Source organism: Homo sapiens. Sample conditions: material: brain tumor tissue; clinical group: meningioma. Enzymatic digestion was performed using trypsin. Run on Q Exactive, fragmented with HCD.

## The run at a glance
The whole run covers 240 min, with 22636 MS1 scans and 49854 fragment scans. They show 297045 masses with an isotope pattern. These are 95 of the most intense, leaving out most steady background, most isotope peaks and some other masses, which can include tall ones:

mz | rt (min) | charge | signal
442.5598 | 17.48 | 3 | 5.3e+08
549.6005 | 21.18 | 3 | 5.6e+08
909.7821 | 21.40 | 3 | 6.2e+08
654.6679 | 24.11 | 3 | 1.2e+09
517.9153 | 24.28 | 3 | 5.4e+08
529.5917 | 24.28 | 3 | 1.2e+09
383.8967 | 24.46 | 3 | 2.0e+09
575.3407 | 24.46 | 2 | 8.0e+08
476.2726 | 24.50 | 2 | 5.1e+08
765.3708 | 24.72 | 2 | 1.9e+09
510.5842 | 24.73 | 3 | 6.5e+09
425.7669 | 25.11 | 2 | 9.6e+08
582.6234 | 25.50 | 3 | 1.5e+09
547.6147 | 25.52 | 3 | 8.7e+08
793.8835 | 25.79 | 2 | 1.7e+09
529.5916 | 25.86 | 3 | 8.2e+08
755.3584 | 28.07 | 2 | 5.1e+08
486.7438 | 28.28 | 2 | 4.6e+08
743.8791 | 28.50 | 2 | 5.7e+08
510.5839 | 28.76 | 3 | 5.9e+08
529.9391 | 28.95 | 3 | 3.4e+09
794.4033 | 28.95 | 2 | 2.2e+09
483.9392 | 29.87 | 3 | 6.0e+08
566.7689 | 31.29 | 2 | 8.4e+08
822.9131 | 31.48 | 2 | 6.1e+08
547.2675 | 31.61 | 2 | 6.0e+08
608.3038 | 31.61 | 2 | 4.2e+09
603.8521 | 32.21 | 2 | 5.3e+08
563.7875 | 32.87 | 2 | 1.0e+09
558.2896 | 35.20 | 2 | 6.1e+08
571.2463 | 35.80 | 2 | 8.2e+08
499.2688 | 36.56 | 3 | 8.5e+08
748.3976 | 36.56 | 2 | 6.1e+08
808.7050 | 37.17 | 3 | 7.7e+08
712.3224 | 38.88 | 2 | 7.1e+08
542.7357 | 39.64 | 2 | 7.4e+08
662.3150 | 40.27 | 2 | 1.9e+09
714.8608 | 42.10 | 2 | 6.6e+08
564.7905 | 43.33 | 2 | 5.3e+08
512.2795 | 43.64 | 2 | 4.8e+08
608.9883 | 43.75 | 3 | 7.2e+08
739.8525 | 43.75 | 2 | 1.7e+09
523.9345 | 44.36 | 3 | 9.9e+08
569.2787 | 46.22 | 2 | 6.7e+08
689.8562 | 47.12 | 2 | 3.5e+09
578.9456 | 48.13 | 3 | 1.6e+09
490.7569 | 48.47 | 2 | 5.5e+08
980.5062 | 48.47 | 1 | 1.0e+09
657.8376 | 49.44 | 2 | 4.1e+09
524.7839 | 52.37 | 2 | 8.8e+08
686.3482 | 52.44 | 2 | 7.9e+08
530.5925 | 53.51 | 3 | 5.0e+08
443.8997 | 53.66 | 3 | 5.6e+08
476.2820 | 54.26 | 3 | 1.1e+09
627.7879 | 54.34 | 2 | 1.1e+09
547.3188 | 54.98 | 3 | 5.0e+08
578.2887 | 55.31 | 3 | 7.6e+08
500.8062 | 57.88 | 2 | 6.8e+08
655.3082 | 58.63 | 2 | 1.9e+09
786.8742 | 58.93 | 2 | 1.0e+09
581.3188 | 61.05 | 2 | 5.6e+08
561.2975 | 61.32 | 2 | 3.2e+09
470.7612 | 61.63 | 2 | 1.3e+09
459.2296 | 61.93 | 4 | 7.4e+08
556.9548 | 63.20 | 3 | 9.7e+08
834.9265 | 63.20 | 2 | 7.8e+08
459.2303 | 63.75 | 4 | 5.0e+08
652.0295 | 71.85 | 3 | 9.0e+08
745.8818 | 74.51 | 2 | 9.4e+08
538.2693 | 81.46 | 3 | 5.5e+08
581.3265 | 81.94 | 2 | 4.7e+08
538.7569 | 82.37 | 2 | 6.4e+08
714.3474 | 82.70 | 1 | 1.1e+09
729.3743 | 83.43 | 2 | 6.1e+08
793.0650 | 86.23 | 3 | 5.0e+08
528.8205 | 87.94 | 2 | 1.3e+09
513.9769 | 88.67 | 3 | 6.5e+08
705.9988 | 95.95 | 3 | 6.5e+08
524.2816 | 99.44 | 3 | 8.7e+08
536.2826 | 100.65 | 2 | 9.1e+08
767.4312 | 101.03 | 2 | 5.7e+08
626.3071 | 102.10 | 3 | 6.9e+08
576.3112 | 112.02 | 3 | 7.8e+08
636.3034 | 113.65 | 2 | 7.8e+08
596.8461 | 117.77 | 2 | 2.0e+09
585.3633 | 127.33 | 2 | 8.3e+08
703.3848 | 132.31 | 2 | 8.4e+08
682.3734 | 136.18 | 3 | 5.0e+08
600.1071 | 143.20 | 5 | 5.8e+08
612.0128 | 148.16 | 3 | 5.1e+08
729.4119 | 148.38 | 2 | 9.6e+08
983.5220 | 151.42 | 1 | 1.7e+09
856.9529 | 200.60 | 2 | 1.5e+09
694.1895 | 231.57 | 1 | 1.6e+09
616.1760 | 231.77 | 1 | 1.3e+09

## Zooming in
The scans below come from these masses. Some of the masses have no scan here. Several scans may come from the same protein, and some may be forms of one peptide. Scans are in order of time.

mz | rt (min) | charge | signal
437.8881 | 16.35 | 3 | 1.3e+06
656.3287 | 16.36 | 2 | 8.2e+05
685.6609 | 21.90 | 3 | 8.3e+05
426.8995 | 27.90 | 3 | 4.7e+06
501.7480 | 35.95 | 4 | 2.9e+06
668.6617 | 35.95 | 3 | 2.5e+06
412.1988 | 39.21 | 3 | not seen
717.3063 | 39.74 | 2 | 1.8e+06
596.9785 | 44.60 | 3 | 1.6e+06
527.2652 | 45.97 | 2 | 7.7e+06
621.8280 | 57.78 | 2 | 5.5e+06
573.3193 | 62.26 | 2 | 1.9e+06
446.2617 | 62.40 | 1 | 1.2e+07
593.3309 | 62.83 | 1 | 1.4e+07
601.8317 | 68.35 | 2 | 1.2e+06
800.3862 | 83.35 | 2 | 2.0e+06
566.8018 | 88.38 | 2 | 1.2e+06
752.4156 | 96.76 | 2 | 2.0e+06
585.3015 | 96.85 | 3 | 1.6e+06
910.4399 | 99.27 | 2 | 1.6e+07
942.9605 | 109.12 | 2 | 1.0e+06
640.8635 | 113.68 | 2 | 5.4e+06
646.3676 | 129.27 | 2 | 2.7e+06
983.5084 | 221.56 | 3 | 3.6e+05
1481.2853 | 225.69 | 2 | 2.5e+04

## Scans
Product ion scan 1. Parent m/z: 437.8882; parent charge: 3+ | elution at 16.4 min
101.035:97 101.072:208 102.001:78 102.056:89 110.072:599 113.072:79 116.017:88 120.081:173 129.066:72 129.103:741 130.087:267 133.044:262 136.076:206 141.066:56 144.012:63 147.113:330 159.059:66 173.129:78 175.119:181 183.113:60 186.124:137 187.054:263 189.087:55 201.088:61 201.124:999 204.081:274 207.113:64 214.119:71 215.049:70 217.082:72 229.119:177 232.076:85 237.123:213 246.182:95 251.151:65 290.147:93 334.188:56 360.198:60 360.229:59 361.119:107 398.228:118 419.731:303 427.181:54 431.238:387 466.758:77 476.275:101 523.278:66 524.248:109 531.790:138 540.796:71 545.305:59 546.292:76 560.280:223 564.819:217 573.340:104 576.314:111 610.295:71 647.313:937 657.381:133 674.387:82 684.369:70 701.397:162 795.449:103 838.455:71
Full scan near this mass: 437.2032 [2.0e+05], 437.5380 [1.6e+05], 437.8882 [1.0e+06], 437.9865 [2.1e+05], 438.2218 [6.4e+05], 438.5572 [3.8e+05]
Proposed peptide: C(cam)AELHQNVNVK
Confidence in the match: very strong, 99%
Other contenders: n/a
Assigned peaks:
147.113: y1
246.182: y2
360.229: y3
573.340: y5
701.397: y6
838.455: y7
419.731: y7++
476.275: y8++
540.796: y9++
576.314: y10++
232.076: b2
361.119: b3
129.103: y1-H2O
130.087: y1-NH3
684.369: y6-NH3
531.790: y9-H2O++
133.044: a1
204.081: a2
101.072: immonium Q
102.056: immonium E
110.072: immonium H

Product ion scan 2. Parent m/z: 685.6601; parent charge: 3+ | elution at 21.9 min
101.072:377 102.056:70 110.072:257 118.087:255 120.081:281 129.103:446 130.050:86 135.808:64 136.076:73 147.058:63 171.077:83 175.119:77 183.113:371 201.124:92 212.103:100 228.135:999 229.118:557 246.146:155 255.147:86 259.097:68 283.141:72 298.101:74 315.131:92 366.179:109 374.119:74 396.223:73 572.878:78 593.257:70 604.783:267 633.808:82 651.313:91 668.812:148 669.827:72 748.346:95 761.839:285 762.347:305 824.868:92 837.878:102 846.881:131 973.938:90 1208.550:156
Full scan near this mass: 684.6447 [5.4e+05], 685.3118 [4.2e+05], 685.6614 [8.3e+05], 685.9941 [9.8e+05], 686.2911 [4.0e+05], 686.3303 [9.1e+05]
Proposed peptide: VEHQNKDEEVQGETSVQV
Confidence in the match: strong, 90%
Other contenders: n/a
Assigned peaks:
118.087: y1
246.146: y2
229.118: b2
366.179: b3
1208.550: b10
604.783: b10++
668.812: b11++
761.839: b13++
228.135: y2-H2O
846.881: b15-H2O++
201.124: a2
315.131: internal QGE
374.119: internal DEE
101.072: immonium Q
102.056: immonium E
110.072: immonium H
762.347: b13++ iso1

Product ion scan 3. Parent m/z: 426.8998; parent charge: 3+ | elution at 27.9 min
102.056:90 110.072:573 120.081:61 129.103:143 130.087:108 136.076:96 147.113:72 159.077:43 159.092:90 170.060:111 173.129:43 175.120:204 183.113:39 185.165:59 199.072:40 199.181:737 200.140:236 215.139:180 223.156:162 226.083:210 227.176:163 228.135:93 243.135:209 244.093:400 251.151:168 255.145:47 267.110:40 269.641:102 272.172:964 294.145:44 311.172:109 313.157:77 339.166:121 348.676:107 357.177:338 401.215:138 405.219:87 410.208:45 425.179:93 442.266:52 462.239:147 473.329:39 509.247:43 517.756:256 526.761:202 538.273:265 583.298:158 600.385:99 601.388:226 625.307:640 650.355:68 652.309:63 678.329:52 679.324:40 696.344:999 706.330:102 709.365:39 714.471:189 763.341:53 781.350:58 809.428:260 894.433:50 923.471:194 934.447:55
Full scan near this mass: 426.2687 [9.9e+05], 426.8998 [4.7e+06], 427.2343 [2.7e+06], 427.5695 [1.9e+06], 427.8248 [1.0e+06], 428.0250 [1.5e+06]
Proposed peptide: ILENIASHEPR
Confidence in the match: very strong, 99%
Other contenders: n/a
Assigned peaks:
175.120: y1
272.172: y2
401.215: y3
538.273: y4
269.641: y4++
625.307: y5
313.157: y5++
696.344: y6
348.676: y6++
809.428: y7
405.219: y7++
923.471: y8
462.239: y8++
526.761: y9++
583.298: y10++
227.176: b2
255.145: y2-NH3
678.329: y6-H2O
679.324: y6-NH3
517.756: y9-H2O++
199.181: a2
159.077: internal AS
200.140: internal NI-CO
215.139: internal LE-CO
226.083: internal EN-H2O
228.135: internal NI
243.135: internal LE
244.093: internal EN
267.110: internal HE
339.166: internal LEN-H2O
357.177: internal LEN
425.179: internal ASHE
102.056: immonium E
110.072: immonium H

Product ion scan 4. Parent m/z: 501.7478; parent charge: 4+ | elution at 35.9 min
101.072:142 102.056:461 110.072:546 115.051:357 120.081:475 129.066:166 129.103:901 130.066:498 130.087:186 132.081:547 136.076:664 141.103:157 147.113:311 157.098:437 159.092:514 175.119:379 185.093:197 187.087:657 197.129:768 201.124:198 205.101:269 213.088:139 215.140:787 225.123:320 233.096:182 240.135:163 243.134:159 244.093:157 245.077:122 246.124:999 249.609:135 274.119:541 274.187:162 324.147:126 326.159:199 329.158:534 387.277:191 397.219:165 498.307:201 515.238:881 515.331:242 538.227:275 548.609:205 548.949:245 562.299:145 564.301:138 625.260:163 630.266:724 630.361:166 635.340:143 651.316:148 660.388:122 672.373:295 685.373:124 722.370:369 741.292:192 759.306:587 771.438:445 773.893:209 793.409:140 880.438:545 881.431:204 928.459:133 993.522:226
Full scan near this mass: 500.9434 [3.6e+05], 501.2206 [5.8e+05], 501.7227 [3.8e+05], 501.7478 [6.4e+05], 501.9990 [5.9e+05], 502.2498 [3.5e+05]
Proposed peptide: SWSPDSTHLLSASGDKTSK
Confidence in the match: very strong, 99%
Other contenders: n/a
Assigned peaks:
147.113: y1
635.340: y6
722.370: y7
793.409: y8
880.438: y9
993.522: y10
773.893: y15++
548.609: y16+++
274.119: b2
129.103: y1-H2O
130.087: y1-NH3
159.092: y3-H2O++
246.124: a2
538.227: internal PDSTH
651.316: internal PDSTHL
110.072: immonium H
548.949: y16+++ iso1

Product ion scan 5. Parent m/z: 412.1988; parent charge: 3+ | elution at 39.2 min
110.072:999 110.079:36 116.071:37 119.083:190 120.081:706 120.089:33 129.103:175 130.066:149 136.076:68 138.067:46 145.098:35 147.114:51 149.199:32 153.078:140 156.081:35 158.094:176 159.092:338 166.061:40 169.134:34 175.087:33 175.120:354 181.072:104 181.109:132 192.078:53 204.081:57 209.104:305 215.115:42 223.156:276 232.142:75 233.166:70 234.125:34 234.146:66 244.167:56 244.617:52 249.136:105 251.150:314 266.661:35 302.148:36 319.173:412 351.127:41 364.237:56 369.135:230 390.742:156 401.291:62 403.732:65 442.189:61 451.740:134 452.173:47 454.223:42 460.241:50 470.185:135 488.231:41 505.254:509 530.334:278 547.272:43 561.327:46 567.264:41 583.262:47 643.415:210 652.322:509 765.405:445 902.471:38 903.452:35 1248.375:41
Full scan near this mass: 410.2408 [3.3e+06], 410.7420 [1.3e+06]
Proposed peptide: TC(cam)AHLFWSGR
Confidence in the match: very strong, 99%
Other contenders: n/a
Assigned peaks:
175.120: y1
232.142: y2
319.173: y3
505.254: y4
652.322: y5
765.405: y6
902.471: y7
451.740: y7++
567.264: y9++
470.185: b4
583.262: b5
158.094: y1-NH3
215.115: y2-NH3
302.148: y3-NH3
488.231: y4-NH3
244.617: y4-NH3++
452.173: b4-H2O
442.189: a4
181.109: internal AH-CO
209.104: internal AH
223.156: internal HL-CO
251.150: internal HL
369.135: internal C(cam)AH
110.072: immonium H
120.081: immonium F
159.092: immonium W

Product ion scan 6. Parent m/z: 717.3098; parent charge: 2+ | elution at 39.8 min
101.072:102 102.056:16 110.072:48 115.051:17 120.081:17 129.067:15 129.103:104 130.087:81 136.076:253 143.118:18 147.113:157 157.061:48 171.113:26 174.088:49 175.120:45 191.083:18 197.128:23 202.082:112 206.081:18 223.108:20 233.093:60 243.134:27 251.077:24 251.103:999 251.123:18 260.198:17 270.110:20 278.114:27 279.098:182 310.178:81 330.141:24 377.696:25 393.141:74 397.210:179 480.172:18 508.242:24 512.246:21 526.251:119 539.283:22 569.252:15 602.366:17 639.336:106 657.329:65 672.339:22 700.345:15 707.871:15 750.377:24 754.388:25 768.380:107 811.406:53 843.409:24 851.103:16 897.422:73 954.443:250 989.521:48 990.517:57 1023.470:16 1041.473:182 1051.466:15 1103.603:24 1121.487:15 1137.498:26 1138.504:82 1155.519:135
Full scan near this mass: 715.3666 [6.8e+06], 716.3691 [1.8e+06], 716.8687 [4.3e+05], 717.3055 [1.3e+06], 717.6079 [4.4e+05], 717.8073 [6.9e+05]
Proposed peptide: DYNSGEELESYK
Confidence in the match: very strong, 99%
Other contenders: n/a
Assigned peaks:
147.113: y1
310.178: y2
397.210: y3
526.251: y4
639.336: y5
768.380: y6
897.422: y7
954.443: y8
1041.473: y9
1155.519: y10
279.098: b2
393.141: b3
480.172: b4
129.103: y1-H2O
130.087: y1-NH3
508.242: y4-H2O
1023.470: y9-H2O
1137.498: y10-H2O
569.252: y10-H2O++
251.103: a2
174.088: internal NS-CO
202.082: internal NS
243.134: internal EL
278.114: internal YN
102.056: immonium E
136.076: immonium Y

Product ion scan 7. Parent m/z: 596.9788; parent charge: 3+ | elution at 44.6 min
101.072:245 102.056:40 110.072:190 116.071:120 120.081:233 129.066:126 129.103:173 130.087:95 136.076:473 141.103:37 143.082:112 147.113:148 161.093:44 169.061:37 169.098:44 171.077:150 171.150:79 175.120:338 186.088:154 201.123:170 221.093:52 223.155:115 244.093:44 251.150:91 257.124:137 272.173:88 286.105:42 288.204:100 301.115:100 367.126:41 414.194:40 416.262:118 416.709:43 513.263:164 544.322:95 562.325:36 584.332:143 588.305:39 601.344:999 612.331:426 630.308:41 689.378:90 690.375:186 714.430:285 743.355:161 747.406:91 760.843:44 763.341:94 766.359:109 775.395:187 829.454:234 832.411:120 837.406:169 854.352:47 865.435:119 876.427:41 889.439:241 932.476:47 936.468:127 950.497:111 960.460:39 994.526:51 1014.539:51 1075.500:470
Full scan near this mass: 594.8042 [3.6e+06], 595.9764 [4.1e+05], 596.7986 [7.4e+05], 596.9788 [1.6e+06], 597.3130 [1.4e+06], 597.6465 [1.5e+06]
Proposed peptide: RPC(cam)VVYGGADIGQQIR
Confidence in the match: very strong, 99%
Other contenders: n/a
Assigned peaks:
175.120: y1
288.204: y2
416.262: y3
544.322: y4
601.344: y5
714.430: y6
829.454: y7
1014.539: y10
414.194: b3
513.263: b4
612.331: b5
775.395: b6
832.411: b7
416.709: b7++
889.439: b8
1075.500: b10
584.332: a5
129.066: internal GA
186.088: internal GQ
221.093: internal YG
244.093: internal GAD
257.124: internal QQ
301.115: internal GGAD
101.072: immonium Q
136.076: immonium Y

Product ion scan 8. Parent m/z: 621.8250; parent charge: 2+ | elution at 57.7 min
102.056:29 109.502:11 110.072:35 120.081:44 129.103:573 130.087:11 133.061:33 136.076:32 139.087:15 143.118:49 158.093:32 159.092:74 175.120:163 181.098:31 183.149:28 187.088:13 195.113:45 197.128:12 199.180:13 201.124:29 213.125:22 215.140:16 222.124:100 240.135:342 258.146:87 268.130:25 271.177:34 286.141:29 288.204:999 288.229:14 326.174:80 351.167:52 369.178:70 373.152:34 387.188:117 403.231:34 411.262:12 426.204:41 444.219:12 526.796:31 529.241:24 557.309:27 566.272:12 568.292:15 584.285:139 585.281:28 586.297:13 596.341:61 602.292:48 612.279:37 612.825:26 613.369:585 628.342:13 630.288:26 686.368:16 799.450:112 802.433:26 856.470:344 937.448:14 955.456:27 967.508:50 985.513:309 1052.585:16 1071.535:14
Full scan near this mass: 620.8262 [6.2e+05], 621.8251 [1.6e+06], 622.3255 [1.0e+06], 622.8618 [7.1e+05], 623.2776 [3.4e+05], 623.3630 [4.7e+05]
Proposed peptide: EKEGWPLDIR
Confidence in the match: very strong, 99%
Other contenders: n/a
Assigned peaks:
175.120: y1
288.204: y2
403.231: y3
613.369: y5
799.450: y6
856.470: y7
985.513: y8
557.309: y9++
258.146: b2
387.188: b3
630.288: b5
955.456: b8
158.093: y1-NH3
271.177: y2-NH3
596.341: y5-NH3
967.508: y8-H2O
240.135: b2-H2O
369.178: b3-H2O
426.204: b4-H2O
612.279: b5-H2O
937.448: b8-H2O
102.056: a1
602.292: a5
612.825: precursor-H2O++
326.174: internal PLD
373.152: internal EGW
159.092: immonium W

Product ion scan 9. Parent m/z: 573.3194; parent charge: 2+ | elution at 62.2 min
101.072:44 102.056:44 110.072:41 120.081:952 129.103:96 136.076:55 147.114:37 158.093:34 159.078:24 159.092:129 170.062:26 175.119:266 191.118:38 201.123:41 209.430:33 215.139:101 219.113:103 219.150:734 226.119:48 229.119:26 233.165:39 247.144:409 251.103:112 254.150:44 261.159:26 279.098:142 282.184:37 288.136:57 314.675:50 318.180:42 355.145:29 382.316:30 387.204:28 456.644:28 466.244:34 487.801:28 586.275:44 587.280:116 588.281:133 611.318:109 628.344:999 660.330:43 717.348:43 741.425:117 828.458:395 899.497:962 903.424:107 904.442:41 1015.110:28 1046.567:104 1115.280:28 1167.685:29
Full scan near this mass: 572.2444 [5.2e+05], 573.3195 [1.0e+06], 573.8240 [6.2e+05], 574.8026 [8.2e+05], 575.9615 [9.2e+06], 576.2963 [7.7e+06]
Proposed peptide: VFASLPQVER
Confidence in the match: very strong, 99%
Other contenders: n/a
Assigned peaks:
175.119: y1
628.344: y5
314.675: y5++
741.425: y6
828.458: y7
899.497: y8
1046.567: y9
247.144: b2
318.180: b3
158.093: y1-NH3
611.318: y5-NH3
387.204: b4-H2O
219.150: a2
159.078: internal AS
191.118: internal FA-CO
201.123: internal SL
219.113: internal FA
226.119: internal PQ
229.119: internal VE
101.072: immonium Q
102.056: immonium E
120.081: immonium F

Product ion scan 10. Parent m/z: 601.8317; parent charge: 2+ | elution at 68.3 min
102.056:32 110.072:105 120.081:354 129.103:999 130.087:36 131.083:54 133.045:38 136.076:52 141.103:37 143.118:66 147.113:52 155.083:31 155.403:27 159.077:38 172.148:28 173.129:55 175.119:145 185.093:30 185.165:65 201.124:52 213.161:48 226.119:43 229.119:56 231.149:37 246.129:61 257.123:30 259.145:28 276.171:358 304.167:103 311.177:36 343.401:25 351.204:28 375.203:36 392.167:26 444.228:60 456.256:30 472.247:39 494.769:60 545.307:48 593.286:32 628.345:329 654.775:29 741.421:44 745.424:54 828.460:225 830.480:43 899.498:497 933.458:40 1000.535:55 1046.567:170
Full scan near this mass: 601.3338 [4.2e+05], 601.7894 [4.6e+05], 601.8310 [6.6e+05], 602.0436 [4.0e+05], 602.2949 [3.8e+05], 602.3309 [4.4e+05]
Relative to scan 9, this peptide measures about 57.02 Da heavier. Shared peaks include that scan's y1, y5, y6, y7 and y9. Shifted by that mass: that scan's b2 to 304.167, b3 to 375.203.
Proposed peptide: (cam)-VFASLPQVER
Confidence in the match: strong, 85%
Other contenders: n/a
Assigned peaks:
175.119: y1
628.345: y5
741.421: y6
828.460: y7
1046.567: y9
304.167: b2
375.203: b3
899.498: b8
444.228: b4-H2O
129.103: a1
276.171: a2
131.083: internal AS-CO
159.077: internal AS
173.129: internal SL-CO
201.124: internal SL
226.119: internal PQ
229.119: internal VE
102.056: immonium E
120.081: immonium F

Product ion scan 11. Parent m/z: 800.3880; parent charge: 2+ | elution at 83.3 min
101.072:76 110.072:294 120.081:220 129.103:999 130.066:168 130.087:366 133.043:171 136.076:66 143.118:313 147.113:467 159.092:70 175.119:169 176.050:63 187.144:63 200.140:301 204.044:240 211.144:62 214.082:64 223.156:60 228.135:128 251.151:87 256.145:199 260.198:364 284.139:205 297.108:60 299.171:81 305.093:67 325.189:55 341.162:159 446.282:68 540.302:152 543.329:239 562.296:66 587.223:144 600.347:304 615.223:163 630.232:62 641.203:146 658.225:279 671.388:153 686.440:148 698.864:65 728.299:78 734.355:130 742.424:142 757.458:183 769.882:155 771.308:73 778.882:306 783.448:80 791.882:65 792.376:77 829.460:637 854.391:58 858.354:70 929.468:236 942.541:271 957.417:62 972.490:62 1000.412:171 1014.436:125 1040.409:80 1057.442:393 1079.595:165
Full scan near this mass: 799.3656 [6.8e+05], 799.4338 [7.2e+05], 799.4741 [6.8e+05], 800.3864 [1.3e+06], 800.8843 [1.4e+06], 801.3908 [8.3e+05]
Proposed peptide: (carb)-C(cam)TTDHISAAGPWLK
Confidence in the match: strong, 90%
Other contenders: n/a
Assigned peaks:
147.113: y1
260.198: y2
446.282: y3
543.329: y4
600.347: y5
671.388: y6
742.424: y7
829.460: y8
942.541: y9
1079.595: y10
540.302: y10++
698.864: y13++
204.044: b1
305.093: b2
658.225: b5
771.308: b6
858.354: b7
1000.412: b9
1057.442: b10
129.103: y1-H2O
130.087: y1-NH3
176.050: a1
630.232: a5
791.882: precursor-NH3++
223.156: internal HI-CO
251.151: internal HI
256.145: internal PW-CO
284.139: internal PW
341.162: internal GPW
110.072: immonium H
133.043: immonium C(cam)
159.092: immonium W

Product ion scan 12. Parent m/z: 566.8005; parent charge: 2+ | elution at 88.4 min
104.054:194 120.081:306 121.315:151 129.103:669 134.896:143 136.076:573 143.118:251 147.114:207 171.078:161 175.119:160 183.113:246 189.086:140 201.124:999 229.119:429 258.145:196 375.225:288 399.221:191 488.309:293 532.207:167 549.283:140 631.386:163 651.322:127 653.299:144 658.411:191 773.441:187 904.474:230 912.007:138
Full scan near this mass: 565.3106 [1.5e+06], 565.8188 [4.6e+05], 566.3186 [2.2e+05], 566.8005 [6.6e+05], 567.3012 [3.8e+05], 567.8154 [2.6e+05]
Proposed peptide: LDMDGIIVEK
Confidence in the match: very strong, 99%
Other contenders: n/a
Assigned peaks:
147.114: y1
375.225: y3
488.309: y4
658.411: y6
773.441: y7
904.474: y8
229.119: b2
532.207: b5
129.103: y1-H2O
258.145: y2-H2O
201.124: a2
104.054: immonium M

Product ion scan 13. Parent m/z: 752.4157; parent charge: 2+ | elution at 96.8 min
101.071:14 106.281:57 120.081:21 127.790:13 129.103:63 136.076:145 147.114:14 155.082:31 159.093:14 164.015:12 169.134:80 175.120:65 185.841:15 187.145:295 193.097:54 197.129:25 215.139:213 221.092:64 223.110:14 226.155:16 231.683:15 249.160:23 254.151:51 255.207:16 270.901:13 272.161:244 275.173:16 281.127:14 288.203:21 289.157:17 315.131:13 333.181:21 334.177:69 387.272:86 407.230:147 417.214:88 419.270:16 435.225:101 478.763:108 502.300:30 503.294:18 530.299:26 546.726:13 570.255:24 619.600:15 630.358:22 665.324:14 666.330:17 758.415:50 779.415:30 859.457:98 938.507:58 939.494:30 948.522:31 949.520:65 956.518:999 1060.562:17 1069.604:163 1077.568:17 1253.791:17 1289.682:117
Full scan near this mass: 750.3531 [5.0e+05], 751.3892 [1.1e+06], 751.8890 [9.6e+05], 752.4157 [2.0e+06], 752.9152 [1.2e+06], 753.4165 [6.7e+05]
Proposed peptide: TLGYLPTQQDVLR
Confidence in the match: very strong, 99%
Other contenders: n/a
Assigned peaks:
175.120: y1
288.203: y2
387.272: y3
502.300: y4
630.358: y5
758.415: y6
859.457: y7
956.518: y8
478.763: y8++
1069.604: y9
1289.682: y11
215.139: b2
272.161: b3
435.225: b4
938.507: y8-H2O
939.494: y8-NH3
197.129: b2-H2O
254.151: b3-H2O
417.214: b4-H2O
530.299: b5-H2O
187.145: a2
407.230: a4
193.097: internal GY-CO
221.092: internal GY
334.177: internal LGY
570.255: internal PTQQD
101.071: immonium Q
136.076: immonium Y

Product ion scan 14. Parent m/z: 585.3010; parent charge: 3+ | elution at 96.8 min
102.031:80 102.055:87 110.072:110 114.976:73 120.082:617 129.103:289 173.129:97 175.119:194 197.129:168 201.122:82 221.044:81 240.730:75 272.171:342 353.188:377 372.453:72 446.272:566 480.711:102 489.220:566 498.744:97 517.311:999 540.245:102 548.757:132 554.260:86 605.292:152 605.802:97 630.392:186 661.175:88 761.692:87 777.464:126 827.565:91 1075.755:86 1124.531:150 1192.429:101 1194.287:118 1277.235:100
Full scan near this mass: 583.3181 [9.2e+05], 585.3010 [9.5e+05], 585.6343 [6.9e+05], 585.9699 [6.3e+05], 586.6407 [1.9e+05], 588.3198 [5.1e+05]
Proposed peptide: (pyro)-QLQKDHEDFLASLAR
Confidence in the match: strong, 90%
Other contenders: n/a
Assigned peaks:
175.119: y1
446.272: y4
517.311: y5
630.392: y6
777.464: y7
353.188: b3
489.220: b8++
480.711: b8-NH3++
197.129: a2
173.129: internal SL-CO
201.122: internal SL
102.055: immonium E
110.072: immonium H
120.082: immonium F

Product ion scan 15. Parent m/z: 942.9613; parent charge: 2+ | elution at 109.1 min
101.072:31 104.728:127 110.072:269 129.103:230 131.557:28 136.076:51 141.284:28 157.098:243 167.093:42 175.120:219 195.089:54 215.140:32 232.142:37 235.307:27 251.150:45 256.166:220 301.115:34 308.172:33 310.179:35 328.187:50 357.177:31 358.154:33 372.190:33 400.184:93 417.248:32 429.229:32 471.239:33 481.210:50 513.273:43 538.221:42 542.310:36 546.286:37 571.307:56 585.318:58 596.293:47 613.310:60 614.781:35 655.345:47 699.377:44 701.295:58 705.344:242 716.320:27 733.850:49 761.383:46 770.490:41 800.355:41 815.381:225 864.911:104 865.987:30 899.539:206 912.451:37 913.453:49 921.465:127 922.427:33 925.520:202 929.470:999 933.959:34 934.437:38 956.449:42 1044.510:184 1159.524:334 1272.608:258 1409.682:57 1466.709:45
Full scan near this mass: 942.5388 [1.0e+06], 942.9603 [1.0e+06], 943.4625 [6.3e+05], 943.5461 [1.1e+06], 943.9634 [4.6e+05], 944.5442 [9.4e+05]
Proposed peptide: (carb)-IVYGHLDDPASQEIER
Confidence in the match: strong, 85%
Other contenders: n/a
Assigned peaks:
175.120: y1
417.248: y3
546.286: y4
761.383: y6
929.470: y8
1044.510: y9
1159.524: y10
1272.608: y11
1409.682: y12
705.344: y12++
1466.709: y13
733.850: y13++
815.381: y14++
864.911: y15++
157.098: b1
256.166: b2
613.310: b5
956.449: b8
912.451: y8-NH3
129.103: a1
585.318: a5
933.959: precursor-H2O++
934.437: precursor-NH3++
167.093: internal GH-CO
195.089: internal GH
251.150: internal HL
308.172: internal GHL
358.154: internal YGH
471.239: internal YGHL
101.072: immonium Q
110.072: immonium H
136.076: immonium Y

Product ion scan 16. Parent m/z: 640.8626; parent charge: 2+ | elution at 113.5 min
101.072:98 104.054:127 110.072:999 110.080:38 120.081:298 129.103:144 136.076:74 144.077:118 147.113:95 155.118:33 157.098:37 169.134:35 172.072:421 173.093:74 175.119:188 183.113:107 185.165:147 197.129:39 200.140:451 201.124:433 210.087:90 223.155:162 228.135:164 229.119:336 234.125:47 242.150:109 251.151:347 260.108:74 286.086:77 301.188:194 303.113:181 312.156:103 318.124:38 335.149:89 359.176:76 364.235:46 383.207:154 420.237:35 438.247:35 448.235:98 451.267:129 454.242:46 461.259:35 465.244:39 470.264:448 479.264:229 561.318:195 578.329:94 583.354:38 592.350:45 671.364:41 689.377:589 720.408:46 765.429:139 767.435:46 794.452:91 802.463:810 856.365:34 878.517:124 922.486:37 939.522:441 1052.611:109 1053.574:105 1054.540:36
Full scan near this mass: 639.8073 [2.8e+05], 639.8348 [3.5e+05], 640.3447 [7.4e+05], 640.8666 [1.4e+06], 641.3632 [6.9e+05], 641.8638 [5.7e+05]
Proposed peptide: DLLHLQLIC(cam)R
Confidence in the match: very strong, 99%
Other contenders: n/a
Assigned peaks:
175.119: y1
335.149: y2
448.235: y3
561.318: y4
689.377: y5
802.463: y6
939.522: y7
470.264: y7++
1052.611: y8
583.354: y9++
229.119: b2
479.264: b4
592.350: b5
720.408: b6
318.124: y2-NH3
922.486: y7-NH3
461.259: b4-H2O
201.124: a2
451.267: a4
223.155: internal LH-CO
242.150: internal LQ
251.151: internal LH
364.235: internal LLH
101.072: immonium Q
110.072: immonium H

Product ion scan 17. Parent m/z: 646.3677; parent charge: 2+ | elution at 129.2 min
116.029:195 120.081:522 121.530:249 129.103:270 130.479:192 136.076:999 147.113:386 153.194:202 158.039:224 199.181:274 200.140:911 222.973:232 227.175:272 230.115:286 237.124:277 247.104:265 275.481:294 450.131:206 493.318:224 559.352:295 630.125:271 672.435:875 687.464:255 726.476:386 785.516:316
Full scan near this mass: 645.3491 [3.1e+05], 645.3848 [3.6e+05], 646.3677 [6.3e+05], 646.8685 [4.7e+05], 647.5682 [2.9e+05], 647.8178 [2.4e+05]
Proposed peptide: no reliable match

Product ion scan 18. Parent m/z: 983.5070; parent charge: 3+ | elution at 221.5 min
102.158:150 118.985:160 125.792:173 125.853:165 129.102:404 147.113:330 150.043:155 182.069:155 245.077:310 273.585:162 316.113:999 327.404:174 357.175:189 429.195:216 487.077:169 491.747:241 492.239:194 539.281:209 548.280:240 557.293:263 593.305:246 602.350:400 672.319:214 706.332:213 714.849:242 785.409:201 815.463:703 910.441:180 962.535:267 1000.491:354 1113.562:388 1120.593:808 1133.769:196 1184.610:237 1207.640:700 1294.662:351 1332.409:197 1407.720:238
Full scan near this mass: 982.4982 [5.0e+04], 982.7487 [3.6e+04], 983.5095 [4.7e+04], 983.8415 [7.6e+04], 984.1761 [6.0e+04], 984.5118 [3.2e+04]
Proposed peptide: EDALKDLNTLAEDLLSSGTFNVDQIVK
Confidence in the match: very strong, 99%
Other contenders: n/a
Assigned peaks:
147.113: y1
602.350: y5
815.463: y7
962.535: y8
1120.593: y10
1207.640: y11
1294.662: y12
1407.720: y13
245.077: b2
316.113: b3
429.195: b4
557.293: b5
672.319: b6
785.409: b7
1000.491: b9
1113.562: b10
1184.610: b11
714.849: b13++
129.102: y1-H2O
539.281: b5-H2O
491.747: b9-H2O++
492.239: b9-NH3++
548.280: b10-H2O++
706.332: b13-NH3++
357.175: internal DQI

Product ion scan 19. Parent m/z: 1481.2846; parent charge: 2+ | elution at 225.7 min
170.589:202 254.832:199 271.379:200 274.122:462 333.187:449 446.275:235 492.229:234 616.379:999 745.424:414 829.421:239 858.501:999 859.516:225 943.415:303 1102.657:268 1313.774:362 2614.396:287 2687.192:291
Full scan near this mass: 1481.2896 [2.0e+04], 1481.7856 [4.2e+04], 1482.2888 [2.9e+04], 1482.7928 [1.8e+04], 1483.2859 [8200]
Proposed peptide: MAAAFNTTVAALEDELTQLILEGLISAR
Confidence in the match: strong, 90%
Other contenders: n/a
Assigned peaks:
333.187: y3
446.275: y4
616.379: y6
745.424: y7
858.501: y8
1313.774: y12
274.122: b3
492.229: b5

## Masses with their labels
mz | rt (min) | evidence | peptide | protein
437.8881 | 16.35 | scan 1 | C(cam)AELHQNVNVK | VPS35
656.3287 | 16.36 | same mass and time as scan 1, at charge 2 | C(cam)AELHQNVNVK | VPS35
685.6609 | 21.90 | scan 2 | VEHQNKDEEVQGETSVQV | SLC9B2
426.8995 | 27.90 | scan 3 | ILENIASHEPR | SPTA1
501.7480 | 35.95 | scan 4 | SWSPDSTHLLSASGDKTSK | WDR1
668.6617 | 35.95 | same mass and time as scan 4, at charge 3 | SWSPDSTHLLSASGDKTSK | WDR1
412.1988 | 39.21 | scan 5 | TC(cam)AHLFWSGR | VPS35
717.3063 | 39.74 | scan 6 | DYNSGEELESYK | STRAP
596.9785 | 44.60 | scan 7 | RPC(cam)VVYGGADIGQQIR | DDX3X (or a close relative)
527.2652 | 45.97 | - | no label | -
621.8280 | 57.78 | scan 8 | EKEGWPLDIR | ACO2
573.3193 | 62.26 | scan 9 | VFASLPQVER | WDR1
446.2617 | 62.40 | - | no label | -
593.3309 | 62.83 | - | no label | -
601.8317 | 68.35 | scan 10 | (cam)-VFASLPQVER | WDR1
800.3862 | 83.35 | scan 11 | (carb)-C(cam)TTDHISAAGPWLK | ACO2
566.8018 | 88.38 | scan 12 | LDMDGIIVEK | EIF3A
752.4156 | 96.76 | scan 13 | TLGYLPTQQDVLR | GNA11
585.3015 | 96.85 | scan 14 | (pyro)-QLQKDHEDFLASLAR | SPTA1
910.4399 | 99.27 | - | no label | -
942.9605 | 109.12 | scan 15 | (carb)-IVYGHLDDPASQEIER | ACO2
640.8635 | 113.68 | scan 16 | DLLHLQLIC(cam)R | SPTA1
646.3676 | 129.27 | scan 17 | no label | -
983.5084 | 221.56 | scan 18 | EDALKDLNTLAEDLLSSGTFNVDQIVK | SPTA1
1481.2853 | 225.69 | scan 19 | MAAAFNTTVAALEDELTQLILEGLISAR | GPS1

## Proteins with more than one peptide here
- Scans 1 and 5: 2 peptides of Vacuolar protein sorting-associated protein 35 (VPS35, Q96QK1). These scans cover residues 286-296 and 672-681 of its 796 residues.
- Scans 3, 14, 16 and 18: 4 peptides of Spectrin alpha chain, erythrocytic 1 (SPTA1, P02549). These scans cover residues 791-800, 838-848, 1660-1686 and 2080-2094 of its 2419 residues.
- Scans 4, 9 and 10: 2 peptides of WD repeat-containing protein 1 (WDR1, O75083). These scans cover residues 8-17 and 241-259 of its 606 residues.
- Scans 8, 11 and 15: 3 peptides of Aconitate hydratase, mitochondrial (ACO2, Q99798). These scans cover residues 69-84, 369-378 and 592-605 of its 780 residues.